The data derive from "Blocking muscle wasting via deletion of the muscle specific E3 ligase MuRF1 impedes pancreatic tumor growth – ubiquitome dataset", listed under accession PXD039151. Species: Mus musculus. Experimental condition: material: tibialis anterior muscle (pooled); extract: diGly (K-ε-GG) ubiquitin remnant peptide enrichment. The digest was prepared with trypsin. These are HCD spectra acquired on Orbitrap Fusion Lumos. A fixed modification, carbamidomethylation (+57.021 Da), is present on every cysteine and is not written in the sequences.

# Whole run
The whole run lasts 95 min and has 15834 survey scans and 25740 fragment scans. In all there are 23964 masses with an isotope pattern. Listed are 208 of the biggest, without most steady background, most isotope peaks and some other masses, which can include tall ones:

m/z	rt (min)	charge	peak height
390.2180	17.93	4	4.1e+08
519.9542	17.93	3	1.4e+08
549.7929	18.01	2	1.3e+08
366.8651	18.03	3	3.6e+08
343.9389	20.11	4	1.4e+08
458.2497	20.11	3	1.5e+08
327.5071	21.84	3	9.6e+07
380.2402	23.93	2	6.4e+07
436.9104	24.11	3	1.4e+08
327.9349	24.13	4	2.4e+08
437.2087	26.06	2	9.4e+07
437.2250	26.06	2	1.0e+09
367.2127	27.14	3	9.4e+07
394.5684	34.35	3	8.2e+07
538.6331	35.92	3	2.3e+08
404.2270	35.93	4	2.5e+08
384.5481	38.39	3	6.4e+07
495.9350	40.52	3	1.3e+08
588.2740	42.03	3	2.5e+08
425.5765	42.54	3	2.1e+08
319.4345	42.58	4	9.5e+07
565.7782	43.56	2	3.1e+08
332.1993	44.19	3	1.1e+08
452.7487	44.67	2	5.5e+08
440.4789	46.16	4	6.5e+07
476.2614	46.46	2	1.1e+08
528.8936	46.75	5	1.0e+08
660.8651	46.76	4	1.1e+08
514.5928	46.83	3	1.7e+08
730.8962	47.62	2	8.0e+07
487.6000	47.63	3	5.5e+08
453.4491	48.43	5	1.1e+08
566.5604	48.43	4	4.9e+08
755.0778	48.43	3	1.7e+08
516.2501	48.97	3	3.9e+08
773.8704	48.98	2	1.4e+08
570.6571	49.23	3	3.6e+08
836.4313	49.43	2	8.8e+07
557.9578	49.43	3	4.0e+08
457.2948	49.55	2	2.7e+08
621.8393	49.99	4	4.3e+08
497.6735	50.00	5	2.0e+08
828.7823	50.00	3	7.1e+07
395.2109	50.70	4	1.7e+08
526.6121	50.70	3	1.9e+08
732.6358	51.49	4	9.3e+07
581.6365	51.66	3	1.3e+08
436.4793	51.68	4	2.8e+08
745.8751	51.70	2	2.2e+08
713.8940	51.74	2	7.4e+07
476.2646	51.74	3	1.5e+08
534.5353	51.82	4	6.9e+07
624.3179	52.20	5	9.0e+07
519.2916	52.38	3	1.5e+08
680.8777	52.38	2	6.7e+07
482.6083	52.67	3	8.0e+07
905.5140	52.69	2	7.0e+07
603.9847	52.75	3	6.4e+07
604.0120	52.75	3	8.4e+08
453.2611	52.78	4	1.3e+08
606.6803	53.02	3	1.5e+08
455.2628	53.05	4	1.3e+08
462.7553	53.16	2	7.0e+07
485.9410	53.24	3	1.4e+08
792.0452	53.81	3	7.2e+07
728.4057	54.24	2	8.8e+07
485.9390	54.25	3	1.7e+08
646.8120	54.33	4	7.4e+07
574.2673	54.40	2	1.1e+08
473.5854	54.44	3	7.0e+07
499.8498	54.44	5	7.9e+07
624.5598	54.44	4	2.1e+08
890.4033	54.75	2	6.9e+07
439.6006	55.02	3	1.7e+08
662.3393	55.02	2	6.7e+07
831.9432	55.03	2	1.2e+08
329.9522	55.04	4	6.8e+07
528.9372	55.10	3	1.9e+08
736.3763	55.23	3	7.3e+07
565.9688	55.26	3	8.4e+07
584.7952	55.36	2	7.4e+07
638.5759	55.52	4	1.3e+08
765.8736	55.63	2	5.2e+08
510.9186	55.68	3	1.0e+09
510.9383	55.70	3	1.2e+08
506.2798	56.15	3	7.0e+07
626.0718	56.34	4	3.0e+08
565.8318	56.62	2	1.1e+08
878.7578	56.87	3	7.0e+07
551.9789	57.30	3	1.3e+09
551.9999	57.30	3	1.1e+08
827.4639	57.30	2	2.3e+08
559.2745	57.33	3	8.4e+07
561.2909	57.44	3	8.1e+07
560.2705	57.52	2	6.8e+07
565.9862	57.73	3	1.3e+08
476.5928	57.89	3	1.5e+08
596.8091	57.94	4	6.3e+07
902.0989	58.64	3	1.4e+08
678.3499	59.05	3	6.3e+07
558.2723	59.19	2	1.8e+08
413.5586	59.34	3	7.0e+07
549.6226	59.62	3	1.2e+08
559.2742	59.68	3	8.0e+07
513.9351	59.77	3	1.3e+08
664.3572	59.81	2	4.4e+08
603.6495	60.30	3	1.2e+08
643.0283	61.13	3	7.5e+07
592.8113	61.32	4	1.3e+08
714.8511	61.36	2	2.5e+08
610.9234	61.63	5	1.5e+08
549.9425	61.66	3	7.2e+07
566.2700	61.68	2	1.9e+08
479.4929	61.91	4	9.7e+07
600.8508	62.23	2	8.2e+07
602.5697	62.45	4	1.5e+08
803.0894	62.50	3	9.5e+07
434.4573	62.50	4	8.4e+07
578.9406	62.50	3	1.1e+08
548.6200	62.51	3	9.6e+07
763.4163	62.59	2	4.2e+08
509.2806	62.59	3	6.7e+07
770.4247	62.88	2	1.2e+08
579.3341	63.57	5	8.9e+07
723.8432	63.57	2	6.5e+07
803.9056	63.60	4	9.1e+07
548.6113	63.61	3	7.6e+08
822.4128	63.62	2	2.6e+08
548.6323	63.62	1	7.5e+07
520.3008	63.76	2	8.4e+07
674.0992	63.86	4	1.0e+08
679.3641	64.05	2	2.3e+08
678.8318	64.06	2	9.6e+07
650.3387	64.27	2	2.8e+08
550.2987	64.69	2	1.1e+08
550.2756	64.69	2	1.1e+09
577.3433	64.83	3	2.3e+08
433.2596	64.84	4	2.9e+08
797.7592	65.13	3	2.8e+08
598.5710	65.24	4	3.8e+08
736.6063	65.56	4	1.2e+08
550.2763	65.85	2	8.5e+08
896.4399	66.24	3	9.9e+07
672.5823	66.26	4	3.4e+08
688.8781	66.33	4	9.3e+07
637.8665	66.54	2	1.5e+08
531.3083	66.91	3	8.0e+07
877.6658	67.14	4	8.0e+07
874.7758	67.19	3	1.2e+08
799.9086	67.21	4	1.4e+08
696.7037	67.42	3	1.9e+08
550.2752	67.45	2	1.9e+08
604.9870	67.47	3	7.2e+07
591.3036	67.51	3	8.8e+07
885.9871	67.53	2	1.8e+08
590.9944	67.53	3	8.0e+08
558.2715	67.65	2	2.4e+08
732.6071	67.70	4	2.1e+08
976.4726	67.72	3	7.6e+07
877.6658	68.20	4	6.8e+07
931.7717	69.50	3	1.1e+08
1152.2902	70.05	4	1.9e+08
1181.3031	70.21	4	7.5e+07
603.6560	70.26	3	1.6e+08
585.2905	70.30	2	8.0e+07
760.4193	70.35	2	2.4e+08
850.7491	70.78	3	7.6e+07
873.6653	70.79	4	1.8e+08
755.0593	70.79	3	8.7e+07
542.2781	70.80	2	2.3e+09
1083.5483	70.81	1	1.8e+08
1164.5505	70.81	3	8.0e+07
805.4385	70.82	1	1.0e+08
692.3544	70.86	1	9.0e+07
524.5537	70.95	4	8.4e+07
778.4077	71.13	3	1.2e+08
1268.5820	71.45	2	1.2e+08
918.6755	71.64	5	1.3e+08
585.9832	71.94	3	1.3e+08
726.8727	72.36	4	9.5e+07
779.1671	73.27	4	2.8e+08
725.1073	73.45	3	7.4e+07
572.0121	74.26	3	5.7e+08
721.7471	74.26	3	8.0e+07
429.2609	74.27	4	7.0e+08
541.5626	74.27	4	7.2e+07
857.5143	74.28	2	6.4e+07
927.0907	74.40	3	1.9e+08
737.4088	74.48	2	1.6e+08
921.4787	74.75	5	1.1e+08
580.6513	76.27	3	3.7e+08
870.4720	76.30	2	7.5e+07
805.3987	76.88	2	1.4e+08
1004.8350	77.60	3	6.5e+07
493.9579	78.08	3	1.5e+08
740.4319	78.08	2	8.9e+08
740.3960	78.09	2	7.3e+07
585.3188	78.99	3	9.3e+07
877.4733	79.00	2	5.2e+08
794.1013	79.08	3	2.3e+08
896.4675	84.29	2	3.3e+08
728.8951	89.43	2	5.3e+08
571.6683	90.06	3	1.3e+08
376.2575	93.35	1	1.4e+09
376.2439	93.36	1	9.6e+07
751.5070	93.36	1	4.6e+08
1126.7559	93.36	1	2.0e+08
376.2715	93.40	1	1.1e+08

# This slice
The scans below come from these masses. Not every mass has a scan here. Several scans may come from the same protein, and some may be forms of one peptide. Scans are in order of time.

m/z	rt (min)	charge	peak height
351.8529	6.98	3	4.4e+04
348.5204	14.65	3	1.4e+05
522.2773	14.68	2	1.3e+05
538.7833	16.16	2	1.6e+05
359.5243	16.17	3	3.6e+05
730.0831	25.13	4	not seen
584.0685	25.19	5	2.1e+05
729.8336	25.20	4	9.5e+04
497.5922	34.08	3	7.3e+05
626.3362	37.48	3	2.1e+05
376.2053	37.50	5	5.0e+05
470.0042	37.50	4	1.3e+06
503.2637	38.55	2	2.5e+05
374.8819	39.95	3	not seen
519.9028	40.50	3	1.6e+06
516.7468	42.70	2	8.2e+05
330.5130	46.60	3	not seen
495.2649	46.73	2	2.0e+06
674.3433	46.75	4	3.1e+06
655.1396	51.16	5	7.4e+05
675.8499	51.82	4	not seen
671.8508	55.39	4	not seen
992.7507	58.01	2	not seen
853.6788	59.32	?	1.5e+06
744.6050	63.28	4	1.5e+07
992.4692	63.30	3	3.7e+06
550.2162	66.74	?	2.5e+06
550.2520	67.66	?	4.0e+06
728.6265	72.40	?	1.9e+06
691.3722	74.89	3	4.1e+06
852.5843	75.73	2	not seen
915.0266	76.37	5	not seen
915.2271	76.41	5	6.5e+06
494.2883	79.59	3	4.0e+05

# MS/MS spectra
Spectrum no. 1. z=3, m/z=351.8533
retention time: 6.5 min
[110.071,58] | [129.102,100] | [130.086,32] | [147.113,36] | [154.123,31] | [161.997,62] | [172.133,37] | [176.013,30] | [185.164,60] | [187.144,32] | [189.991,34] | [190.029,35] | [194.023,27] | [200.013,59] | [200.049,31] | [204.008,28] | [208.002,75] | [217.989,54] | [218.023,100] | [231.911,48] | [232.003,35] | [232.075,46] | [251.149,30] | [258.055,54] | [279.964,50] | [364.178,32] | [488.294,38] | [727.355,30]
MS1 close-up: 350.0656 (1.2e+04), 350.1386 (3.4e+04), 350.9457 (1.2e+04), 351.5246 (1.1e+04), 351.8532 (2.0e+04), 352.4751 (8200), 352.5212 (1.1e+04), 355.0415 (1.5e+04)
Peptide call: unassigned

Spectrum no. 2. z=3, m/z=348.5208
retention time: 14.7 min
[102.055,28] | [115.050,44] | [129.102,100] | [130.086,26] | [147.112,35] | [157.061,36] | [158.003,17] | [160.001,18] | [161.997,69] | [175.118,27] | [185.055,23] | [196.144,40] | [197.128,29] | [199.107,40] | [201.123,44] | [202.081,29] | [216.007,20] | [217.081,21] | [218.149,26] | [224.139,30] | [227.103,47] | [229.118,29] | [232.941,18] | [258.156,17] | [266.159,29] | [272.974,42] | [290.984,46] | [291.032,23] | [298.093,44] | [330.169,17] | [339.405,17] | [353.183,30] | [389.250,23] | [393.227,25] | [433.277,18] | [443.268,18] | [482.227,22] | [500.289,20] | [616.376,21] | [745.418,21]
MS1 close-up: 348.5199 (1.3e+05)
Peptide call: SNPEVQK[+114.0429]K, firm, 99%
Protein: Kelch-like protein 41 (Klhl41, A2AUC9)
Matched peaks:
[102.055,28] imm E | [115.050,44] unknown | [129.102,100] y1-H2O | [130.086,26] y1-NH3 | [147.112,35] y1 | [157.061,36] unknown | [158.003,17] unknown | [160.001,18] unknown | [161.997,69] unknown | [175.118,27] unknown | [185.055,23] b2-NH3 | [196.144,40] unknown | [197.128,29] unknown | [199.107,40] unknown | [201.123,44] unknown | [202.081,29] b2 | [216.007,20] unknown | [217.081,21] unknown | [218.149,26] unknown | [224.139,30] unknown | [227.103,47] unknown | [229.118,29] unknown | [232.941,18] unknown | [258.156,17] unknown | [266.159,29] unknown | [272.974,42] unknown | [290.984,46] unknown | [291.032,23] unknown | [298.093,44] unknown | [330.169,17] unknown | [339.405,17] unknown | [353.183,30] unknown | [389.250,23] y2 | [393.227,25] unknown | [433.277,18] unknown | [443.268,18] unknown | [482.227,22] unknown | [500.289,20] unknown | [616.376,21] y4 | [745.418,21] y5

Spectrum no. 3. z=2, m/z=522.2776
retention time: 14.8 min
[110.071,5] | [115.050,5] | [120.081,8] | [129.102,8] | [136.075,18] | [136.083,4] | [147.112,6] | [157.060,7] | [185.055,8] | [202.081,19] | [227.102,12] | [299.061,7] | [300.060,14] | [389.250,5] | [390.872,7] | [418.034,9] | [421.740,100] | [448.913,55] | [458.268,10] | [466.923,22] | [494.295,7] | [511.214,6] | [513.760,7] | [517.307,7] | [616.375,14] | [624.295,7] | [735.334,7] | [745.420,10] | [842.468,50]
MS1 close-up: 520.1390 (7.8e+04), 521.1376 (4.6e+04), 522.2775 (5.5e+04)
The same neutral mass as scan 2, in a different charge state and at about the same time. Shared peaks include that scan's b2, y1, y2, y4 and y5.
Peptide call: SNPEVQK[+114.0429]K, firm, 99%
Protein: Kelch-like protein 41 (Klhl41, A2AUC9)
Matched peaks:
[110.071,5] unknown | [115.050,5] unknown | [120.081,8] unknown | [129.102,8] y1-H2O | [136.075,18] unknown | [136.083,4] unknown | [147.112,6] y1 | [157.060,7] unknown | [185.055,8] b2-NH3 | [202.081,19] b2 | [227.102,12] int(PE) | [299.061,7] unknown | [300.060,14] unknown | [389.250,5] y2 | [390.872,7] unknown | [418.034,9] unknown | [421.740,100] y6 2+ | [448.913,55] unknown | [458.268,10] unknown | [466.923,22] unknown | [494.295,7] unknown | [511.214,6] unknown | [513.760,7] p-NH3 2+ | [517.307,7] y3 | [616.375,14] y4 | [624.295,7] unknown | [735.334,7] unknown | [745.420,10] y5 | [842.468,50] y6

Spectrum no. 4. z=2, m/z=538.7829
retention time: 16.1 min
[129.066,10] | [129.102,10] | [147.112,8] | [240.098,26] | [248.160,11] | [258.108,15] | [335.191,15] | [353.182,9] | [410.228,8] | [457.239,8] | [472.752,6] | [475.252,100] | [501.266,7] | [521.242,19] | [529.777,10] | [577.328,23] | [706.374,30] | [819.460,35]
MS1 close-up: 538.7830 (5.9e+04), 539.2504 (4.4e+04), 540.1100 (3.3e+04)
Peptide call: EQLEK[+114.0429]STK, firm, 99%
Protein: E3 ubiquitin-protein ligase TRIM63 (Trim63, Q38HM4)
Matched peaks:
[129.066,10] unknown | [129.102,10] y1-H2O | [147.112,8] y1 | [240.098,26] b2-H2O | [248.160,11] y2 | [258.108,15] b2 | [335.191,15] y3 | [353.182,9] b3-H2O | [410.228,8] y6 2+ | [457.239,8] unknown | [472.752,6] unknown | [475.252,100] unknown | [501.266,7] unknown | [521.242,19] unknown | [529.777,10] p-H2O 2+ | [577.328,23] y4 | [706.374,30] y5 | [819.460,35] y6

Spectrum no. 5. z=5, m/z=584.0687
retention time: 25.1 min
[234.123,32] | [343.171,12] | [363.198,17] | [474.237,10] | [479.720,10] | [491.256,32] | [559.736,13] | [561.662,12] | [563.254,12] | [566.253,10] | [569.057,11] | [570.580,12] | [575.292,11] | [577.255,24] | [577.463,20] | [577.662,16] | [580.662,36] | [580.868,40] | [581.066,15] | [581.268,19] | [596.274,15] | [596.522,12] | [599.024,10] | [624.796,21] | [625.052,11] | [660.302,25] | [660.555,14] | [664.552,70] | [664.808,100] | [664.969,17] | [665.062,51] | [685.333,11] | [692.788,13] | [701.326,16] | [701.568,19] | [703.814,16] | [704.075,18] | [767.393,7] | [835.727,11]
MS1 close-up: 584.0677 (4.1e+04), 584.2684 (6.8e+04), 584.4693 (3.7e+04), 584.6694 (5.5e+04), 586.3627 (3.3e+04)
Peptide call: NFCIK[+114.0429]HRHPLDHECSGEGHQTSR, good, 90%
Protein: AN1-type zinc finger protein 2B (Zfand2b, Q91X58)
Matched peaks:
[234.123,32] a2 | [343.171,12] y6 2+ | [363.198,17] y3 | [474.237,10] unknown | [479.720,10] y9 2+ | [491.256,32] y4 | [559.736,13] y10 2+ | [561.662,12] unknown | [563.254,12] unknown | [566.253,10] unknown | [569.057,11] unknown | [570.580,12] y15 3+ | [575.292,11] unknown | [577.255,24] unknown | [577.463,20] unknown | [577.662,16] unknown | [580.662,36] p-NH3 5+ | [580.868,40] p-NH3 5+ isotope | [581.066,15] p-NH3 5+ 2nd isotope | [581.268,19] p-NH3 5+ 3rd isotope | [596.274,15] unknown | [596.522,12] unknown | [599.024,10] unknown | [624.796,21] unknown | [625.052,11] unknown | [660.302,25] unknown | [660.555,14] unknown | [664.552,70] unknown | [664.808,100] unknown | [664.969,17] unknown | [665.062,51] unknown | [685.333,11] y6 | [692.788,13] y12 2+ | [701.326,16] unknown | [701.568,19] unknown | [703.814,16] unknown | [704.075,18] unknown | [767.393,7] unknown | [835.727,11] unknown

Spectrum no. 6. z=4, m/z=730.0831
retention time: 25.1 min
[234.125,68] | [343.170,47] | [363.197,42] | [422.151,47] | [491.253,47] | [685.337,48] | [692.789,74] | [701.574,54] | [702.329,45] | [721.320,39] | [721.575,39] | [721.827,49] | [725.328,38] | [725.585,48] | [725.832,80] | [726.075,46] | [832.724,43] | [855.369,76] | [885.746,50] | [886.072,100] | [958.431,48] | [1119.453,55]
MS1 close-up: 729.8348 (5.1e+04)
Peptide call: NFCIK[+114.0429]HRHPLDHECSGEGHQTSR at M+1, good, 90%
Protein: AN1-type zinc finger protein 2B (Zfand2b, Q91X58)
Matched peaks:
[234.125,68] a2 | [343.170,47] y6 2+ | [363.197,42] y3 | [422.151,47] b3 | [491.253,47] y4 | [685.337,48] y6 | [692.789,74] y12 2+ | [701.574,54] unknown | [702.329,45] unknown | [721.320,39] unknown | [721.575,39] unknown | [721.827,49] unknown | [725.328,38] p-H2O 4+ | [725.585,48] p-NH3 4+ | [725.832,80] p-NH3 4+ isotope | [726.075,46] unknown | [832.724,43] unknown | [855.369,76] y15 2+ | [885.746,50] y21 3+ | [886.072,100] unknown | [958.431,48] y9 | [1119.453,55] unknown

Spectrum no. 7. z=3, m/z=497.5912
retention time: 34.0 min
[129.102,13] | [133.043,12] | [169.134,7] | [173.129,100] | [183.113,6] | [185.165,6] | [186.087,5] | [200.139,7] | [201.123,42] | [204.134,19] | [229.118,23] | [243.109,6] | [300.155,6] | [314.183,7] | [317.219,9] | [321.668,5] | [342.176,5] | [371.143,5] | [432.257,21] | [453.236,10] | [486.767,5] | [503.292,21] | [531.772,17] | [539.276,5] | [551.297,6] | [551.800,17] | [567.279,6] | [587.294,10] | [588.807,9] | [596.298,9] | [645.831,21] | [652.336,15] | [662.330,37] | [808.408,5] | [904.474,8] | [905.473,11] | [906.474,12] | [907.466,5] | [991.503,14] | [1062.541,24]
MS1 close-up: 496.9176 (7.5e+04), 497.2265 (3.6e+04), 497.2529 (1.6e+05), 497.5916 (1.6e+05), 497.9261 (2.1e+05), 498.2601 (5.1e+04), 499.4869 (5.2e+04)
Peptide call: SIVEASK[+114.0429]GCQLGK, firm, 99%
Protein: a variant or close relative of E3 ubiquitin-protein ligase TRIM63 (Trim63, Q38HM4)
Matched peaks:
[129.102,13] y1-H2O | [133.043,12] imm C(cam) | [169.134,7] unknown | [173.129,100] a2 | [183.113,6] b2-H2O | [185.165,6] unknown | [186.087,5] unknown | [200.139,7] unknown | [201.123,42] b2 | [204.134,19] y2 | [229.118,23] int(VE) | [243.109,6] unknown | [300.155,6] int(VEA) | [314.183,7] unknown | [317.219,9] y3 | [321.668,5] unknown | [342.176,5] unknown | [371.143,5] unknown | [432.257,21] unknown | [453.236,10] unknown | [486.767,5] unknown | [503.292,21] unknown | [531.772,17] y9 2+ | [539.276,5] unknown | [551.297,6] unknown | [551.800,17] unknown | [567.279,6] unknown | [587.294,10] unknown | [588.807,9] unknown | [596.298,9] y10 2+ | [645.831,21] y11 2+ | [652.336,15] unknown | [662.330,37] y6 | [808.408,5] unknown | [904.474,8] y7 | [905.473,11] unknown | [906.474,12] unknown | [907.466,5] unknown | [991.503,14] y8 | [1062.541,24] y9

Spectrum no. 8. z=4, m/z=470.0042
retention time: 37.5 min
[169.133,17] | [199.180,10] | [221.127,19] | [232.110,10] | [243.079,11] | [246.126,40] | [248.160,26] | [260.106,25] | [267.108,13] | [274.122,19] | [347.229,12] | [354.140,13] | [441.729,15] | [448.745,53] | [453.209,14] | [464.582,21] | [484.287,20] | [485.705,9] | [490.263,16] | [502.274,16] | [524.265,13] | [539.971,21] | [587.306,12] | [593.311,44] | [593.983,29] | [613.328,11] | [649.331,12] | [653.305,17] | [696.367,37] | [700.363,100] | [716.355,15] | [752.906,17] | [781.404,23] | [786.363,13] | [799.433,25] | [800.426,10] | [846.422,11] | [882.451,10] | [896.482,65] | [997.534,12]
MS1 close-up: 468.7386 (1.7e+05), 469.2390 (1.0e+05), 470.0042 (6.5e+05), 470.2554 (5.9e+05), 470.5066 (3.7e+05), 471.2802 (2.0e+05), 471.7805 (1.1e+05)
Peptide call: VCLLHEKTPVSEHVTK, firm, 99%
Protein: Albumin (Alb, P07724)
Matched peaks:
[169.133,17] unknown | [199.180,10] unknown | [221.127,19] unknown | [232.110,10] a2 | [243.079,11] unknown | [246.126,40] int(CL-CO) | [248.160,26] y2 | [260.106,25] b2 | [267.108,13] int(HE) | [274.122,19] int(CL) | [347.229,12] y3 | [354.140,13] int(SEH) | [441.729,15] unknown | [448.745,53] y8 2+ | [453.209,14] int(VSEH) | [464.582,21] y12 3+ | [484.287,20] y4 | [485.705,9] unknown | [490.263,16] y9-H2O 2+ | [502.274,16] y13 3+ | [524.265,13] int(CLLH) | [539.971,21] y14 3+ | [587.306,12] unknown | [593.311,44] y15 3+ | [593.983,29] unknown | [613.328,11] y5 | [649.331,12] int(PVSEHV) | [653.305,17] unknown | [696.367,37] y12 2+ | [700.363,100] y6 | [716.355,15] unknown | [752.906,17] y13 2+ | [781.404,23] unknown | [786.363,13] unknown | [799.433,25] y7 | [800.426,10] unknown | [846.422,11] unknown | [882.451,10] unknown | [896.482,65] y8 | [997.534,12] y9

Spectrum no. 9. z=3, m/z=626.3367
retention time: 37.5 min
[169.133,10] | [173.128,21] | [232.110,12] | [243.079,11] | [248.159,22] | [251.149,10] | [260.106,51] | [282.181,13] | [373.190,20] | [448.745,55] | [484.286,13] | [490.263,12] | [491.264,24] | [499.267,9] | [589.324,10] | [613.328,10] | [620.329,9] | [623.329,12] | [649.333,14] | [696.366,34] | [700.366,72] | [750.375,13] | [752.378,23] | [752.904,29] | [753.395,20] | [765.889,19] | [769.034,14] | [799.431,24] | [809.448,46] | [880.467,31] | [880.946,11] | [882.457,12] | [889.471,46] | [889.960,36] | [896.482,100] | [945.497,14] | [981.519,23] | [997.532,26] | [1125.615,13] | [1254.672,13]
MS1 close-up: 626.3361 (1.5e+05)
Same neutral mass as scan 8, in a different charge state and at about the same time. The peaks in common include scan 8's y5, y6, y7, y8, y8 2+, y9, y12 2+ and y13 2+.
Peptide call: VCLLHEKTPVSEHVTK, firm, 99%
Protein: Albumin (Alb, P07724)
Matched peaks:
[169.133,10] unknown | [173.128,21] unknown | [232.110,12] a2 | [243.079,11] unknown | [248.159,22] y2 | [251.149,10] int(LH) | [260.106,51] b2 | [282.181,13] unknown | [373.190,20] b3 | [448.745,55] y8 2+ | [484.286,13] y4 | [490.263,12] y9-H2O 2+ | [491.264,24] b8 2+ | [499.267,9] y9 2+ | [589.324,10] b10 2+ | [613.328,10] y5 | [620.329,9] p-H2O 3+ | [623.329,12] b5 | [649.333,14] int(PVSEHV) | [696.366,34] y12 2+ | [700.366,72] y6 | [750.375,13] unknown | [752.378,23] b6 | [752.904,29] y13 2+ | [753.395,20] unknown | [765.889,19] b13 2+ | [769.034,14] unknown | [799.431,24] y7 | [809.448,46] y14 2+ | [880.467,31] b7 | [880.946,11] y15-NH3 2+ | [882.457,12] unknown | [889.471,46] y15 2+ | [889.960,36] unknown | [896.482,100] y8 | [945.497,14] unknown | [981.519,23] b8 | [997.532,26] y9 | [1125.615,13] y10 | [1254.672,13] y11

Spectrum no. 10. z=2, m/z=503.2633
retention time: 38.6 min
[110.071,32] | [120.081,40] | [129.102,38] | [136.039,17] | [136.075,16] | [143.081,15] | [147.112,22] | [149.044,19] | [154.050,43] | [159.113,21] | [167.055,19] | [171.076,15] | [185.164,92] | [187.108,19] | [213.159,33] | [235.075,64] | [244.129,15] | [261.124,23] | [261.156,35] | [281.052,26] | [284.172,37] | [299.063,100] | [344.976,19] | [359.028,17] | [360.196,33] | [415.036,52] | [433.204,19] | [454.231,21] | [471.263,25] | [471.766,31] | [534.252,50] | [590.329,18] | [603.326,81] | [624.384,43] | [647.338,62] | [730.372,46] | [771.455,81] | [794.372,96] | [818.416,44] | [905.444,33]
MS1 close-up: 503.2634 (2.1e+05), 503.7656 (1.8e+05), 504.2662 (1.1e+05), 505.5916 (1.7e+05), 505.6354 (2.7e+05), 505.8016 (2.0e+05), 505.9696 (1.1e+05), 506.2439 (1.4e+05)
Peptide call: SM[+15.9949]FGVAIHK, firm, 99%
Protein: Kelch-like protein 41 (Klhl41, A2AUC9)
Matched peaks:
[110.071,32] imm H | [120.081,40] imm F | [129.102,38] y1-H2O | [136.039,17] unknown | [136.075,16] unknown | [143.081,15] unknown | [147.112,22] y1 | [149.044,19] unknown | [154.050,43] unknown | [159.113,21] unknown | [167.055,19] unknown | [171.076,15] b2-CH4SO | [185.164,92] unknown | [187.108,19] unknown | [213.159,33] unknown | [235.075,64] b2 | [244.129,15] unknown | [261.124,23] unknown | [261.156,35] unknown | [281.052,26] unknown | [284.172,37] y2 | [299.063,100] unknown | [344.976,19] unknown | [359.028,17] unknown | [360.196,33] unknown | [415.036,52] unknown | [433.204,19] unknown | [454.231,21] unknown | [471.263,25] p-CH4SO 2+ | [471.766,31] unknown | [534.252,50] unknown | [590.329,18] unknown | [603.326,81] unknown | [624.384,43] y6 | [647.338,62] unknown | [730.372,46] unknown | [771.455,81] y7 | [794.372,96] unknown | [818.416,44] unknown | [905.444,33] unknown

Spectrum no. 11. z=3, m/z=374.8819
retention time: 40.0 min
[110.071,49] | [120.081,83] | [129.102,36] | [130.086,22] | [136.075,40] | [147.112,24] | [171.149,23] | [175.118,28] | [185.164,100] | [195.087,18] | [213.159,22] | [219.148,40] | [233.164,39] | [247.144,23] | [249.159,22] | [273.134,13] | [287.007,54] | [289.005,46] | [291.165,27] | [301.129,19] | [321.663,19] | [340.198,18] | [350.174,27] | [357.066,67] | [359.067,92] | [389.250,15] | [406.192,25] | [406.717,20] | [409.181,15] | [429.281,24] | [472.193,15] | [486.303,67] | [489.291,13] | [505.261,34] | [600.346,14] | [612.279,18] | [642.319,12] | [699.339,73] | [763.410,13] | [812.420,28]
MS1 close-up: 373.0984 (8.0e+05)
Peptide call: VFIYNPK[+114.0429]K, firm, 99%
Protein: Kelch-like protein 41 (Klhl41, A2AUC9)
Matched peaks:
[110.071,49] unknown | [120.081,83] imm F | [129.102,36] y1-H2O | [130.086,22] y1-NH3 | [136.075,40] imm Y | [147.112,24] y1 | [171.149,23] unknown | [175.118,28] unknown | [185.164,100] unknown | [195.087,18] unknown | [213.159,22] unknown | [219.148,40] a2 | [233.164,39] unknown | [247.144,23] b2 | [249.159,22] unknown | [273.134,13] unknown | [287.007,54] unknown | [289.005,46] unknown | [291.165,27] unknown | [301.129,19] unknown | [321.663,19] unknown | [340.198,18] unknown | [350.174,27] unknown | [357.066,67] unknown | [359.067,92] unknown | [389.250,15] y2 | [406.192,25] unknown | [406.717,20] unknown | [409.181,15] unknown | [429.281,24] unknown | [472.193,15] unknown | [486.303,67] y3 | [489.291,13] unknown | [505.261,34] unknown | [600.346,14] y4 | [612.279,18] unknown | [642.319,12] unknown | [699.339,73] unknown | [763.410,13] y5 | [812.420,28] unknown

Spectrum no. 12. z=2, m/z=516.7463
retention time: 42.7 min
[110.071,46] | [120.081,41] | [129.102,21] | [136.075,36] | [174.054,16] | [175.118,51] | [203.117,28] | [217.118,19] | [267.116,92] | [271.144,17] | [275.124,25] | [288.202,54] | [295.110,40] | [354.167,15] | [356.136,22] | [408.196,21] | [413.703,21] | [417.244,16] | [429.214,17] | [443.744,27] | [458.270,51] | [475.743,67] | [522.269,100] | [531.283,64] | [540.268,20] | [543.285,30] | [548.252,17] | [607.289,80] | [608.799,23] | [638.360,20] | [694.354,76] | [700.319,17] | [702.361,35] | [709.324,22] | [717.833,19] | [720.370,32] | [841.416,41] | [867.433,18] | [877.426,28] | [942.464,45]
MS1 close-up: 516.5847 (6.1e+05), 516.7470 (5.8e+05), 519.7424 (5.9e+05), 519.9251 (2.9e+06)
Peptide call: not identified

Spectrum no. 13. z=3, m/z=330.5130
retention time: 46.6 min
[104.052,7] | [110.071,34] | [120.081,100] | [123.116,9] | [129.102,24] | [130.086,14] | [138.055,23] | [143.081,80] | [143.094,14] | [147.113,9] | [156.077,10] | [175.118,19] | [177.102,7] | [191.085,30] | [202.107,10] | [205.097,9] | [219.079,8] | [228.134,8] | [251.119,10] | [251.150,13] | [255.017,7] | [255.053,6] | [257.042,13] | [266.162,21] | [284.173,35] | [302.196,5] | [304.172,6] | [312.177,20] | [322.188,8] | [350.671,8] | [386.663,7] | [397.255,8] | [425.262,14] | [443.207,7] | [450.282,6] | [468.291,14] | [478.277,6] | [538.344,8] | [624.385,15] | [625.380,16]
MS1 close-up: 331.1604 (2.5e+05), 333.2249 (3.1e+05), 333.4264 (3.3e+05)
Compared with scan 10, the neutral mass is about 15.99 Da lighter. Shared peaks include that scan's y1, y2 and y6. Moved by the same mass: scan 10's b2 to 219.079.
Peptide call: SMFGVAIHK, firm, 99%
Protein: Kelch-like protein 41 (Klhl41, A2AUC9)
Matched peaks:
[104.052,7] imm M | [110.071,34] imm H | [120.081,100] imm F | [123.116,9] unknown | [129.102,24] y1-H2O | [130.086,14] y1-NH3 | [138.055,23] unknown | [143.081,80] unknown | [143.094,14] unknown | [147.113,9] y1 | [156.077,10] unknown | [175.118,19] unknown | [177.102,7] int(FG-CO) | [191.085,30] a2 | [202.107,10] unknown | [205.097,9] int(FG) | [219.079,8] b2 | [228.134,8] int(GVA) | [251.119,10] unknown | [251.150,13] int(IH) | [255.017,7] unknown | [255.053,6] unknown | [257.042,13] unknown | [266.162,21] y2-H2O | [284.173,35] y2 | [302.196,5] unknown | [304.172,6] unknown | [312.177,20] unknown | [322.188,8] int(AIH) | [350.671,8] unknown | [386.663,7] unknown | [397.255,8] y3 | [425.262,14] unknown | [443.207,7] unknown | [450.282,6] y4-H2O | [468.291,14] y4 | [478.277,6] unknown | [538.344,8] unknown | [624.385,15] y6 | [625.380,16] unknown

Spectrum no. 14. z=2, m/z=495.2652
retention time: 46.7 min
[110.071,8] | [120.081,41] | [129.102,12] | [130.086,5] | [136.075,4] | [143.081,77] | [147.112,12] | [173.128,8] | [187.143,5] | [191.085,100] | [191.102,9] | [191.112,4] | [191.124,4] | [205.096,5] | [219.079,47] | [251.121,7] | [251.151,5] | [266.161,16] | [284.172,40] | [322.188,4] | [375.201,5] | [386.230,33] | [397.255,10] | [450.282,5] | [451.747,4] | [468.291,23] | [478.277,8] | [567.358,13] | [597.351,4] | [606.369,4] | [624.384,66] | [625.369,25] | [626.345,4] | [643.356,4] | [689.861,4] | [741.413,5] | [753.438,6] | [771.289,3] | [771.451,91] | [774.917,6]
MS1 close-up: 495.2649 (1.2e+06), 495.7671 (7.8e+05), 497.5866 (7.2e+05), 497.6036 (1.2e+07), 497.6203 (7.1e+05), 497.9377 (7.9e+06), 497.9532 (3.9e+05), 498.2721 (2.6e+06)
The same neutral mass as scan 13, in a different charge state and at about the same time. The peaks in common include scan 13's b2, y1, y2, y3, y4 and y6.
Peptide call: SMFGVAIHK, firm, 99%
Protein: Kelch-like protein 41 (Klhl41, A2AUC9)
Matched peaks:
[110.071,8] imm H | [120.081,41] imm F | [129.102,12] y1-H2O | [130.086,5] y1-NH3 | [136.075,4] unknown | [143.081,77] unknown | [147.112,12] y1 | [173.128,8] unknown | [187.143,5] unknown | [191.085,100] a2 | [191.102,9] unknown | [191.112,4] unknown | [191.124,4] unknown | [205.096,5] int(FG) | [219.079,47] b2 | [251.121,7] unknown | [251.151,5] int(IH) | [266.161,16] y2-H2O | [284.172,40] y2 | [322.188,4] int(AIH) | [375.201,5] int(FGVA) | [386.230,33] y7 2+ | [397.255,10] y3 | [450.282,5] y4-H2O | [451.747,4] y8 2+ | [468.291,23] y4 | [478.277,8] unknown | [567.358,13] y5 | [597.351,4] unknown | [606.369,4] unknown | [624.384,66] y6 | [625.369,25] unknown | [626.345,4] unknown | [643.356,4] unknown | [689.861,4] unknown | [741.413,5] unknown | [753.438,6] unknown | [771.289,3] unknown | [771.451,91] y7 | [774.917,6] unknown

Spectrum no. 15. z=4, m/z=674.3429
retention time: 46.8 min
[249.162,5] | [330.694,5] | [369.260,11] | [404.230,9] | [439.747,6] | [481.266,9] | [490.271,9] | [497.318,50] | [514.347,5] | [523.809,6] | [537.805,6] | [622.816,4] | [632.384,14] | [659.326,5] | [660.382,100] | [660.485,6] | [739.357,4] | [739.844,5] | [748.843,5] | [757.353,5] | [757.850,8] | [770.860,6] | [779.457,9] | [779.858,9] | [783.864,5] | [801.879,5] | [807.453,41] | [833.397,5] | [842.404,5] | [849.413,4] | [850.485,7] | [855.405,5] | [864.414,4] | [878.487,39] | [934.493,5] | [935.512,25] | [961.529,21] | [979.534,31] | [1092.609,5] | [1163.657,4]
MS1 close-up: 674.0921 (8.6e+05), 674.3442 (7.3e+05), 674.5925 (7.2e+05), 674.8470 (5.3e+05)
Peptide call: GGNM[+15.9949]KEVFTRFCTGLTQIETLFK at M+1, tentative, 60%
Protein: Creatine kinase B-type (Ckb, Q04447), if the peptide is right
Matched peaks:
[249.162,5] unknown | [330.694,5] unknown | [369.260,11] unknown | [404.230,9] unknown | [439.747,6] y7 2+ | [481.266,9] y8-H2O 2+ | [490.271,9] y8 2+ | [497.318,50] unknown | [514.347,5] unknown | [523.809,6] unknown | [537.805,6] y9-H2O 2+ | [622.816,4] unknown | [632.384,14] unknown | [659.326,5] unknown | [660.382,100] unknown | [660.485,6] unknown | [739.357,4] unknown | [739.844,5] unknown | [748.843,5] unknown | [757.353,5] unknown | [757.850,8] unknown | [770.860,6] unknown | [779.457,9] unknown | [779.858,9] unknown | [783.864,5] unknown | [801.879,5] unknown | [807.453,41] unknown | [833.397,5] unknown | [842.404,5] unknown | [849.413,4] unknown | [850.485,7] unknown | [855.405,5] unknown | [864.414,4] unknown | [878.487,39] y7 | [934.493,5] unknown | [935.512,25] unknown | [961.529,21] y8-H2O | [979.534,31] y8 | [1092.609,5] y9 | [1163.657,4] unknown

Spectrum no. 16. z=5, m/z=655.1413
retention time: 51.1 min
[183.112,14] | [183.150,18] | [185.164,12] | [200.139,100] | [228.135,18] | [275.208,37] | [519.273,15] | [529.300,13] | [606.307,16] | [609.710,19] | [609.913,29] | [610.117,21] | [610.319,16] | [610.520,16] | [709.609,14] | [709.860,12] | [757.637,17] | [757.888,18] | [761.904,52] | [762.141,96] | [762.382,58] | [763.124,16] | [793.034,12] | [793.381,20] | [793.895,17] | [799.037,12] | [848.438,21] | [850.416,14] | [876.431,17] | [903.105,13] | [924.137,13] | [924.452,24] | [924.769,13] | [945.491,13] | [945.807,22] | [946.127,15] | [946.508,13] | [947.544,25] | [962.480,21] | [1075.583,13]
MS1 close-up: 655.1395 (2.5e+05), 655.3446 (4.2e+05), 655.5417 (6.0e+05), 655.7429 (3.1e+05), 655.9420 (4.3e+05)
Peptide call: NLPIKVYGHNVISHNGMIYCLGGKTDDKK, good, 90%
Protein: Kelch-like protein 41 (Klhl41, A2AUC9)
Matched peaks:
[183.112,14] unknown | [183.150,18] unknown | [185.164,12] unknown | [200.139,100] a2 | [228.135,18] b2 | [275.208,37] y2 | [519.273,15] unknown | [529.300,13] unknown | [606.307,16] y5 | [609.710,19] unknown | [609.913,29] unknown | [610.117,21] unknown | [610.319,16] unknown | [610.520,16] unknown | [709.609,14] unknown | [709.860,12] unknown | [757.637,17] unknown | [757.888,18] unknown | [761.904,52] unknown | [762.141,96] unknown | [762.382,58] unknown | [763.124,16] unknown | [793.034,12] unknown | [793.381,20] y14 2+ | [793.895,17] unknown | [799.037,12] unknown | [848.438,21] y8 | [850.416,14] y15 2+ | [876.431,17] unknown | [903.105,13] unknown | [924.137,13] unknown | [924.452,24] unknown | [924.769,13] unknown | [945.491,13] y25 3+ | [945.807,22] unknown | [946.127,15] unknown | [946.508,13] unknown | [947.544,25] unknown | [962.480,21] unknown | [1075.583,13] unknown

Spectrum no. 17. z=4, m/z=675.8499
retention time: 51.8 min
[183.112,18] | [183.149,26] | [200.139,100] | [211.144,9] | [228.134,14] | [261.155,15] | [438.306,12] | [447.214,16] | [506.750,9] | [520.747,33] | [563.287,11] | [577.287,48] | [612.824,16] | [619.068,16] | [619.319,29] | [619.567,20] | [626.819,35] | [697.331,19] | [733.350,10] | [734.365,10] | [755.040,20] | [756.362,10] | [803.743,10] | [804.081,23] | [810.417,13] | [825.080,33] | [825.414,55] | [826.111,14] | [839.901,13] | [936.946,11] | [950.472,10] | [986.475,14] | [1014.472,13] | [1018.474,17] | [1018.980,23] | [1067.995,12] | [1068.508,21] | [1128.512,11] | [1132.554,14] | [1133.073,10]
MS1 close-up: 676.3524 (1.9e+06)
Peptide call: NLPIKVYGHNVISHNGM[+15.9949]IYCLGGK, firm, 99%
Protein: Kelch-like protein 41 (Klhl41, A2AUC9)
Matched peaks:
[183.112,18] unknown | [183.149,26] unknown | [200.139,100] a2 | [211.144,9] unknown | [228.134,14] b2 | [261.155,15] y3 | [438.306,12] int(PIKV) | [447.214,16] unknown | [506.750,9] unknown | [520.747,33] unknown | [563.287,11] unknown | [577.287,48] unknown | [612.824,16] unknown | [619.068,16] y22 4+ | [619.319,29] y22 4+ isotope | [619.567,20] y22 4+ 2nd isotope | [626.819,35] unknown | [697.331,19] y6 | [733.350,10] y13 2+ | [734.365,10] unknown | [755.040,20] y20 3+ | [756.362,10] unknown | [803.743,10] unknown | [804.081,23] unknown | [810.417,13] y7 | [825.080,33] y22 3+ | [825.414,55] y22 3+ isotope | [826.111,14] unknown | [839.901,13] y15 2+ | [936.946,11] y17 2+ | [950.472,10] y9-CH4SO | [986.475,14] y18-CH4SO 2+ | [1014.472,13] y9 | [1018.474,17] y18 2+ | [1018.980,23] y18 2+ isotope | [1067.995,12] y19 2+ | [1068.508,21] unknown | [1128.512,11] y10 | [1132.554,14] unknown | [1133.073,10] unknown

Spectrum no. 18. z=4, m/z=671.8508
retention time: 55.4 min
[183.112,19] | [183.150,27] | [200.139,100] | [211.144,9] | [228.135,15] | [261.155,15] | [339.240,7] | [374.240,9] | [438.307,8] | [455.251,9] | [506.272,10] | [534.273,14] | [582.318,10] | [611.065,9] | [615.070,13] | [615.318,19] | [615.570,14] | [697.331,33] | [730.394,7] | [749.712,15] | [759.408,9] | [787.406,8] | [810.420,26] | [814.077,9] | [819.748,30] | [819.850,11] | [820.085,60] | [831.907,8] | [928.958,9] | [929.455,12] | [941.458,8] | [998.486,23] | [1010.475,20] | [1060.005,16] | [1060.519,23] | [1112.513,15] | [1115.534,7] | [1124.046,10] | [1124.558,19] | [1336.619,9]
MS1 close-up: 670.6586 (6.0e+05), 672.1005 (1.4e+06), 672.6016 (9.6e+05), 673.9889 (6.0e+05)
Compared with scan 17, this peptide measures about 16.00 Da lighter. Shared peaks include scan 17's b2, y3, y6 and y7. Moved by the same mass, divided by the ion's charge: scan 17's y9 to 998.486, y10 to 1112.513, y15 2+ to 831.907, y17 2+ to 928.958, y18 2+ to 1010.475.
Peptide call: NLPIKVYGHNVISHNGMIYCLGGK, firm, 99%
Protein: Kelch-like protein 41 (Klhl41, A2AUC9)
Matched peaks:
[183.112,19] unknown | [183.150,27] int(LP-CO) | [200.139,100] a2 | [211.144,9] int(LP) | [228.135,15] b2 | [261.155,15] y3 | [339.240,7] int(PIK) | [374.240,9] y4 | [438.307,8] int(PIKV) | [455.251,9] unknown | [506.272,10] unknown | [534.273,14] y5 | [582.318,10] unknown | [611.065,9] unknown | [615.070,13] y22 4+ | [615.318,19] y22 4+ isotope | [615.570,14] y22 4+ 2nd isotope | [697.331,33] y6 | [730.394,7] unknown | [749.712,15] y20 3+ | [759.408,9] unknown | [787.406,8] y21 3+ | [810.420,26] y7 | [814.077,9] unknown | [819.748,30] y22 3+ | [819.850,11] unknown | [820.085,60] y22 3+ isotope | [831.907,8] y15 2+ | [928.958,9] y17 2+ | [929.455,12] y17 2+ isotope | [941.458,8] y8 | [998.486,23] y9 | [1010.475,20] y18 2+ | [1060.005,16] y19 2+ | [1060.519,23] unknown | [1112.513,15] y10 | [1115.534,7] y20-NH3 2+ | [1124.046,10] y20 2+ | [1124.558,19] unknown | [1336.619,9] y12

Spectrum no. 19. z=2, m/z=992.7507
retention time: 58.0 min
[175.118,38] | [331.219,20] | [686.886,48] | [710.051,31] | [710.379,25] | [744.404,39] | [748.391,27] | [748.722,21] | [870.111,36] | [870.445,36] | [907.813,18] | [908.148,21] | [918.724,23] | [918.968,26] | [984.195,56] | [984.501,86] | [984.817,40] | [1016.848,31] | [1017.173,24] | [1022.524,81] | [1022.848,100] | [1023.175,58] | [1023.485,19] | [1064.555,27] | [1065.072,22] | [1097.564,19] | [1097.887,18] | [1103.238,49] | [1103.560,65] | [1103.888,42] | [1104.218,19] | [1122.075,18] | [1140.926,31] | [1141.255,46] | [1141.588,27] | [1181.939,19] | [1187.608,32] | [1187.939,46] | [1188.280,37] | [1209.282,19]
Peptide call: no peptide assigned

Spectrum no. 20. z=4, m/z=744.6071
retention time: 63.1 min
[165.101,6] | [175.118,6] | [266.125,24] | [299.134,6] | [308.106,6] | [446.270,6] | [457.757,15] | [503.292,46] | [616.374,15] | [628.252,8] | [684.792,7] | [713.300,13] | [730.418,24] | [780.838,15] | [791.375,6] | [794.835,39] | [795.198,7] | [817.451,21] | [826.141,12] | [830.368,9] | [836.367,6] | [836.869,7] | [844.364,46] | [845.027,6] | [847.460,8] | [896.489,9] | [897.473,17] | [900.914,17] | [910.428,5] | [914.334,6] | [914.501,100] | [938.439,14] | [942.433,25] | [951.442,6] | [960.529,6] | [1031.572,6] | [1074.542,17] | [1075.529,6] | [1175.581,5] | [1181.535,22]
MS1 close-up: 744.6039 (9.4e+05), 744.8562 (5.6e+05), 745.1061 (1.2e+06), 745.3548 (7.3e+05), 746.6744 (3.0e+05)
Peptide call: NYEFMWNPHLGYILTCPSNLGTGLR, carrying a sodium ion in place of a proton (+21.982 Da) at an undetermined site, tentative, 40%
Protein: Creatine kinase B-type (Ckb, Q04447), if the peptide is right
Matched peaks:
[165.101,6] unknown | [175.118,6] y1 | [266.125,24] unknown | [299.134,6] int(PSN) | [308.106,6] unknown | [446.270,6] y4 | [457.757,15] y9 2+ | [503.292,46] y5 | [616.374,15] y6 | [628.252,8] unknown | [684.792,7] unknown | [713.300,13] unknown | [730.418,24] y7 | [780.838,15] unknown | [791.375,6] unknown | [794.835,39] unknown | [795.198,7] unknown | [817.451,21] y8 | [826.141,12] unknown | [830.368,9] unknown | [836.367,6] unknown | [836.869,7] unknown | [844.364,46] b13 2+ | [845.027,6] unknown | [847.460,8] unknown | [896.489,9] y9-H2O | [897.473,17] y9-NH3 | [900.914,17] b14 2+ | [910.428,5] unknown | [914.334,6] unknown | [914.501,100] y9 | [938.439,14] unknown | [942.433,25] b15-H2O 2+ | [951.442,6] b15 2+ | [960.529,6] unknown | [1031.572,6] unknown | [1074.542,17] y10 | [1075.529,6] unknown | [1175.581,5] y11 | [1181.535,22] unknown

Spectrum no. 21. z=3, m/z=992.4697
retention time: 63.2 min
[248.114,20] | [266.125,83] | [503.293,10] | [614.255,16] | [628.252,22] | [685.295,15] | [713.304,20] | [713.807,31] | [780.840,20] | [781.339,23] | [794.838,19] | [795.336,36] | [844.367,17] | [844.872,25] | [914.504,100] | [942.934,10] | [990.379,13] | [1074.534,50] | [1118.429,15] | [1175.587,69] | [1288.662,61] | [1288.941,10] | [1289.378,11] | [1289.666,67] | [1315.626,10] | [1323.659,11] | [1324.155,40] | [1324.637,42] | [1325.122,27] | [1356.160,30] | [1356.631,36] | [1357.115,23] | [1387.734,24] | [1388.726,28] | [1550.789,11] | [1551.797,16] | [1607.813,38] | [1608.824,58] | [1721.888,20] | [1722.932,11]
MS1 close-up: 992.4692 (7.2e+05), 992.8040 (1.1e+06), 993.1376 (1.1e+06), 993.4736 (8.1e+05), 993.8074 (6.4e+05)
Peptide call: NYEFMWNPHLGYILTCPSNLGTGLR with a sodium ion in place of a proton (+21.982 Da); the site is not settled, tentative, 40%
Protein: Creatine kinase B-type (Ckb, Q04447), if the peptide is right
Matched peaks:
[248.114,20] unknown | [266.125,83] unknown | [503.293,10] y5 | [614.255,16] unknown | [628.252,22] unknown | [685.295,15] unknown | [713.304,20] unknown | [713.807,31] unknown | [780.840,20] unknown | [781.339,23] unknown | [794.838,19] unknown | [795.336,36] unknown | [844.367,17] b13 2+ | [844.872,25] b13 2+ isotope | [914.504,100] y9 | [942.934,10] unknown | [990.379,13] unknown | [1074.534,50] y10 | [1118.429,15] unknown | [1175.587,69] y11 | [1288.662,61] y12 | [1288.941,10] unknown | [1289.378,11] unknown | [1289.666,67] y12 isotope | [1315.626,10] unknown | [1323.659,11] unknown | [1324.155,40] unknown | [1324.637,42] unknown | [1325.122,27] unknown | [1356.160,30] unknown | [1356.631,36] unknown | [1357.115,23] unknown | [1387.734,24] unknown | [1388.726,28] unknown | [1550.789,11] unknown | [1551.797,16] unknown | [1607.813,38] unknown | [1608.824,58] unknown | [1721.888,20] unknown | [1722.932,11] unknown

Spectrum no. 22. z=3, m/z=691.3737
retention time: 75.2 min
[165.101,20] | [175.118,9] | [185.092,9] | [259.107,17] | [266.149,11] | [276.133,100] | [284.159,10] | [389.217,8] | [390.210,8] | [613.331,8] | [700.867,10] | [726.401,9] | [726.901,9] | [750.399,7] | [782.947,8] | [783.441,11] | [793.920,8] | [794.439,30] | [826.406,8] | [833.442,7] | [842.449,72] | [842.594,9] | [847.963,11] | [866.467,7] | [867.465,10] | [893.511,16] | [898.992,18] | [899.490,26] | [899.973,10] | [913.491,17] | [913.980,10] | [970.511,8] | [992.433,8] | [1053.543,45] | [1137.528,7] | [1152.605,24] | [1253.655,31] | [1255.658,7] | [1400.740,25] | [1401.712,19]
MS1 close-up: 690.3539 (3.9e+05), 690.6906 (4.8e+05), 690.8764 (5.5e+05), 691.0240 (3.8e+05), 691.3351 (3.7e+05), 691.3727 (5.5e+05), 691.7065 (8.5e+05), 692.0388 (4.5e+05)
Peptide call: FQIPSVFTVCVSYLQKR, firm, 99%
Protein: Kelch-like protein 41 (Klhl41, A2AUC9)
Matched peaks:
[165.101,20] unknown | [175.118,9] y1 | [185.092,9] int(PS) | [259.107,17] b2-NH3 | [266.149,11] int(PSV-H2O) | [276.133,100] b2 | [284.159,10] int(PSV) | [389.217,8] b3 | [390.210,8] unknown | [613.331,8] unknown | [700.867,10] y11 2+ | [726.401,9] unknown | [726.901,9] unknown | [750.399,7] y12 2+ | [782.947,8] unknown | [783.441,11] unknown | [793.920,8] y13 2+ | [794.439,30] y6 | [826.406,8] unknown | [833.442,7] y14-H2O 2+ | [842.449,72] y14 2+ | [842.594,9] unknown | [847.963,11] unknown | [866.467,7] unknown | [867.465,10] unknown | [893.511,16] y7 | [898.992,18] y15 2+ | [899.490,26] y15 2+ isotope | [899.973,10] unknown | [913.491,17] unknown | [913.980,10] unknown | [970.511,8] unknown | [992.433,8] unknown | [1053.543,45] y8 | [1137.528,7] unknown | [1152.605,24] y9 | [1253.655,31] y10 | [1255.658,7] unknown | [1400.740,25] y11 | [1401.712,19] unknown

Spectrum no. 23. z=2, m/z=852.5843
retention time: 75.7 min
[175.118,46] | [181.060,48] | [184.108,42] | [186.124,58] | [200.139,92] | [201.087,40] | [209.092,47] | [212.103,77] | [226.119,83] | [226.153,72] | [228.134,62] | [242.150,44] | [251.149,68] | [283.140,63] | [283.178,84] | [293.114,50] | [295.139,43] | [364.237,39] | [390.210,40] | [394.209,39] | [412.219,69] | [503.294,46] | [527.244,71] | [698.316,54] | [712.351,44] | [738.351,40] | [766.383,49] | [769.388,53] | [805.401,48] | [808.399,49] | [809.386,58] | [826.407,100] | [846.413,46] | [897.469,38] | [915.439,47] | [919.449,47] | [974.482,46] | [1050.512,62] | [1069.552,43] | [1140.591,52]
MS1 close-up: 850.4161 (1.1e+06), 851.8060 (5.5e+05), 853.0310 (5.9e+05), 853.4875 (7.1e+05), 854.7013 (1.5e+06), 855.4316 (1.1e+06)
Peptide call: no confident match

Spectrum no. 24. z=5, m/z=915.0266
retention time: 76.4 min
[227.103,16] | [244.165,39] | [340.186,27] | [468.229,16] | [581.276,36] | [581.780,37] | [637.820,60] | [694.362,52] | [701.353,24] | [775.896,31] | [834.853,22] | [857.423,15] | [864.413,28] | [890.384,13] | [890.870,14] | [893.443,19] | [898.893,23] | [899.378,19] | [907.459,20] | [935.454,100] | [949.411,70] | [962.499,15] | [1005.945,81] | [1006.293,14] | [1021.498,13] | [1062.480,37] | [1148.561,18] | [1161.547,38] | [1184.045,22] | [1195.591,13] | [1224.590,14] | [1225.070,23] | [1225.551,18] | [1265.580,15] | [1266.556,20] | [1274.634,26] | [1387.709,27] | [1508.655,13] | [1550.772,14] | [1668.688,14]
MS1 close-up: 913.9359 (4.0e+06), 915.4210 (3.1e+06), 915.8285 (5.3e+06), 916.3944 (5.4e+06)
Peptide call: RHPYFYAPELLYYAEQYNEILTQCCAEADKESCLTPK, firm, 99%
Protein: Albumin (Alb, P07724)
Matched peaks:
[227.103,16] int(PE) | [244.165,39] y2 | [340.186,27] int(PEL) | [468.229,16] b7 2+ | [581.276,36] b9 2+ | [581.780,37] b9 2+ isotope | [637.820,60] b10 2+ | [694.362,52] b11 2+ | [701.353,24] b5 | [775.896,31] b12 2+ | [834.853,22] y14 2+ | [857.423,15] b13 2+ | [864.413,28] b6 | [890.384,13] y15-NH3 2+ | [890.870,14] unknown | [893.443,19] unknown | [898.893,23] y15 2+ | [899.378,19] unknown | [907.459,20] a7 | [935.454,100] b7 | [949.411,70] y16 2+ | [962.499,15] y8 | [1005.945,81] y17 2+ | [1006.293,14] unknown | [1021.498,13] b16 2+ | [1062.480,37] y18 2+ | [1148.561,18] y10 | [1161.547,38] b9 | [1184.045,22] y20 2+ | [1195.591,13] unknown | [1224.590,14] unknown | [1225.070,23] unknown | [1225.551,18] unknown | [1265.580,15] y21 2+ | [1266.556,20] unknown | [1274.634,26] b10 | [1387.709,27] b11 | [1508.655,13] y13 | [1550.772,14] b12 | [1668.688,14] y14

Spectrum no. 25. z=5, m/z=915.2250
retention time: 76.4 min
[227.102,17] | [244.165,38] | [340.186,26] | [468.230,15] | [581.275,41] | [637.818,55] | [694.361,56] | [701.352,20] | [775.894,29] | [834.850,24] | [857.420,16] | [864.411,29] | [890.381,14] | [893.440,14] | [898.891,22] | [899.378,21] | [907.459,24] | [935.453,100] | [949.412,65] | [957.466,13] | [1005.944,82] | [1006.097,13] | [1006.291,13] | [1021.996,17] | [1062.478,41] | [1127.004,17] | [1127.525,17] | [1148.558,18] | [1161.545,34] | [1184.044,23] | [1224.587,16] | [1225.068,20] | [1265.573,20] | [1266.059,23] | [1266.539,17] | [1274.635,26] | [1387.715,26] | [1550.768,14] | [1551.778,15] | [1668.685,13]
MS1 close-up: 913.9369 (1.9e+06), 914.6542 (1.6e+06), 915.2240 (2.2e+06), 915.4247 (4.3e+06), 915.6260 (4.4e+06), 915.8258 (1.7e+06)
Peptide call: RHPYFYAPELLYYAEQYNEILTQCCAEADKESCLTPK at M+1, tentative, 55%; alternatively RHPYFYAPELLYYAEQ[+0.9840]YNEILTQCCAEADKESCLTPK, speculative, 25%; alternatively RHPYFYAPELLYYAEQYN[+0.9840]EILTQCCAEADKESCLTPK, speculative, 5%
Protein: Albumin (Alb, P07724)
Matched peaks, taking the likeliest candidate:
[227.102,17] int(PE) | [244.165,38] y2 | [340.186,26] int(PEL) | [468.230,15] b7 2+ | [581.275,41] b9 2+ | [637.818,55] b10 2+ | [694.361,56] b11 2+ | [701.352,20] b5 | [775.894,29] b12 2+ | [834.850,24] y14 2+ | [857.420,16] b13 2+ | [864.411,29] b6 | [890.381,14] y15-NH3 2+ | [893.440,14] unknown | [898.891,22] y15 2+ | [899.378,21] unknown | [907.459,24] a7 | [935.453,100] b7 | [949.412,65] y16 2+ | [957.466,13] b15 2+ | [1005.944,82] y17 2+ | [1006.097,13] unknown | [1006.291,13] unknown | [1021.996,17] unknown | [1062.478,41] y18 2+ | [1127.004,17] y19 2+ | [1127.525,17] unknown | [1148.558,18] y10 | [1161.545,34] b9 | [1184.044,23] y20 2+ | [1224.587,16] b19 2+ | [1225.068,20] unknown | [1265.573,20] y21 2+ | [1266.059,23] unknown | [1266.539,17] unknown | [1274.635,26] b10 | [1387.715,26] b11 | [1550.768,14] b12 | [1551.778,15] b12 isotope | [1668.685,13] y14

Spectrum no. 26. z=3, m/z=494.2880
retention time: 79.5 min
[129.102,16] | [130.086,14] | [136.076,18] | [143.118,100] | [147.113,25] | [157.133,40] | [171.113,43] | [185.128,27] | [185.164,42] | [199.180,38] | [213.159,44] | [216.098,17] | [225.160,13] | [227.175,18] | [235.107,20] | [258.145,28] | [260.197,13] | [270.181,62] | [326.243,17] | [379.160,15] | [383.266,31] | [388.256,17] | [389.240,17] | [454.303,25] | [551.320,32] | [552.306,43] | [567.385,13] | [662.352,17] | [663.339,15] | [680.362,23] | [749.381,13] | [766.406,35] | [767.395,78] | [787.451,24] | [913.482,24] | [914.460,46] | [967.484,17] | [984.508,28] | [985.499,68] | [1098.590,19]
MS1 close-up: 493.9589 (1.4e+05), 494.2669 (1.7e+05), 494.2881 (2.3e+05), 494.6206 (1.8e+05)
Peptide call: GLVLIAFSQYLQ[+0.9840]K, fair, 75%; alternatively GLVLIAFSQ[+0.9840]YLQK, speculative, 15%
Protein: Albumin (Alb, P07724)
Matched peaks, taking the likeliest candidate:
[129.102,16] y1-H2O | [130.086,14] y1-NH3 | [136.076,18] imm Y | [143.118,100] a2 | [147.113,25] y1 | [157.133,40] int(IA-CO) | [171.113,43] b2 | [185.128,27] int(IA) | [185.164,42] int(LV-CO) | [199.180,38] int(LI-CO) | [213.159,44] int(LV) | [216.098,17] int(SQ) | [225.160,13] unknown | [227.175,18] int(LI) | [235.107,20] int(FS) | [258.145,28] y2-H2O | [260.197,13] unknown | [270.181,62] b3 | [326.243,17] int(LVL) | [379.160,15] int(SQY) | [383.266,31] b4 | [388.256,17] unknown | [389.240,17] y3 | [454.303,25] unknown | [551.320,32] unknown | [552.306,43] y4 | [567.385,13] b6 | [662.352,17] unknown | [663.339,15] y5-NH3 | [680.362,23] y5 | [749.381,13] y6-H2O | [766.406,35] unknown | [767.395,78] y6 | [787.451,24] unknown | [913.482,24] unknown | [914.460,46] y7 | [967.484,17] y8-H2O | [984.508,28] unknown | [985.499,68] y8 | [1098.590,19] y9

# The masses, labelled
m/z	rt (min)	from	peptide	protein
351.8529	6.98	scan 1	unassigned	-
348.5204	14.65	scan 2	SNPEVQK[+114.0429]K	Klhl41
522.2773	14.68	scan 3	SNPEVQK[+114.0429]K	Klhl41
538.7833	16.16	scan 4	EQLEK[+114.0429]STK	Trim63
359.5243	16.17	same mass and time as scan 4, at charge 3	EQLEK[+114.0429]STK	Trim63
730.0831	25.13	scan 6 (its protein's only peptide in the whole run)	NFCIK[+114.0429]HRHPLDHECSGEGHQTSR at M+1	Zfand2b (rests on one peptide)
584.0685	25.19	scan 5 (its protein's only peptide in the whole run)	NFCIK[+114.0429]HRHPLDHECSGEGHQTSR	Zfand2b (rests on one peptide)
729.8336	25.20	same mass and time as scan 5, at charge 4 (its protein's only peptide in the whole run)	NFCIK[+114.0429]HRHPLDHECSGEGHQTSR	Zfand2b (rests on one peptide)
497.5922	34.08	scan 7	SIVEASK[+114.0429]GCQLGK	a variant or close relative of Trim63
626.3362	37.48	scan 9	VCLLHEKTPVSEHVTK	Alb
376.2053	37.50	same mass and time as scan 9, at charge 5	VCLLHEKTPVSEHVTK	Alb
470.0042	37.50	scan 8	VCLLHEKTPVSEHVTK	Alb
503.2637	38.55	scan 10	SM[+15.9949]FGVAIHK	Klhl41
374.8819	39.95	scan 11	VFIYNPK[+114.0429]K	Klhl41
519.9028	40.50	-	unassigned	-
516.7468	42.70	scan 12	unassigned	-
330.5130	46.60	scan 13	SMFGVAIHK	Klhl41
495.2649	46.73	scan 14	SMFGVAIHK	Klhl41
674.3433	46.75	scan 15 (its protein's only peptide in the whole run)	GGNM[+15.9949]KEVFTRFCTGLTQIETLFK at M+1 (uncertain)	Ckb, if the peptide is right (rests on one peptide)
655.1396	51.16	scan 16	NLPIKVYGHNVISHNGMIYCLGGKTDDKK	Klhl41
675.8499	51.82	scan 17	NLPIKVYGHNVISHNGM[+15.9949]IYCLGGK	Klhl41
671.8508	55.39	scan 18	NLPIKVYGHNVISHNGMIYCLGGK	Klhl41
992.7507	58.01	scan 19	unassigned	-
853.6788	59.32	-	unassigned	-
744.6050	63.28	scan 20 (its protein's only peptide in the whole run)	NYEFMWNPHLGYILTCPSNLGTGLR + a sodium ion in place of a proton (+21.982 Da) (site open) (only a guess)	Ckb, if the peptide is right (rests on one peptide)
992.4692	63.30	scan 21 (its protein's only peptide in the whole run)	NYEFMWNPHLGYILTCPSNLGTGLR with a sodium ion in place of a proton (+21.982 Da); the site is not settled (only a guess)	Ckb, if the peptide is right (rests on one peptide)
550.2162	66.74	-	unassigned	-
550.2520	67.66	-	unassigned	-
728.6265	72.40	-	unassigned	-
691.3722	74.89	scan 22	FQIPSVFTVCVSYLQKR	Klhl41
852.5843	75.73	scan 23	unassigned	-
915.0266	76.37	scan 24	RHPYFYAPELLYYAEQYNEILTQCCAEADKESCLTPK	Alb
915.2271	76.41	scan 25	RHPYFYAPELLYYAEQYNEILTQCCAEADKESCLTPK at M+1 (modification uncertain)	Alb
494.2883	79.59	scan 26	GLVLIAFSQYLQ[+0.9840]K (site uncertain)	Alb

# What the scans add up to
- Scans 2, 3, 10, 11, 13, 14, 16, 17, 18 and 22: 6 peptides of Kelch-like protein 41 (Klhl41, A2AUC9). These scans cover residues 113-129, 244-251, 432-460, 465-472 and 486-494 of its 606 residues.
- Scans 4 and 7: 2 peptides of E3 ubiquitin-protein ligase TRIM63 (Trim63, Q38HM4) or of its close relatives.
- Scans 8, 9, 24, 25 and 26: 3 peptides of Albumin (Alb, P07724). These scans cover residues 45-57, 169-205 and 484-499 of its 608 residues.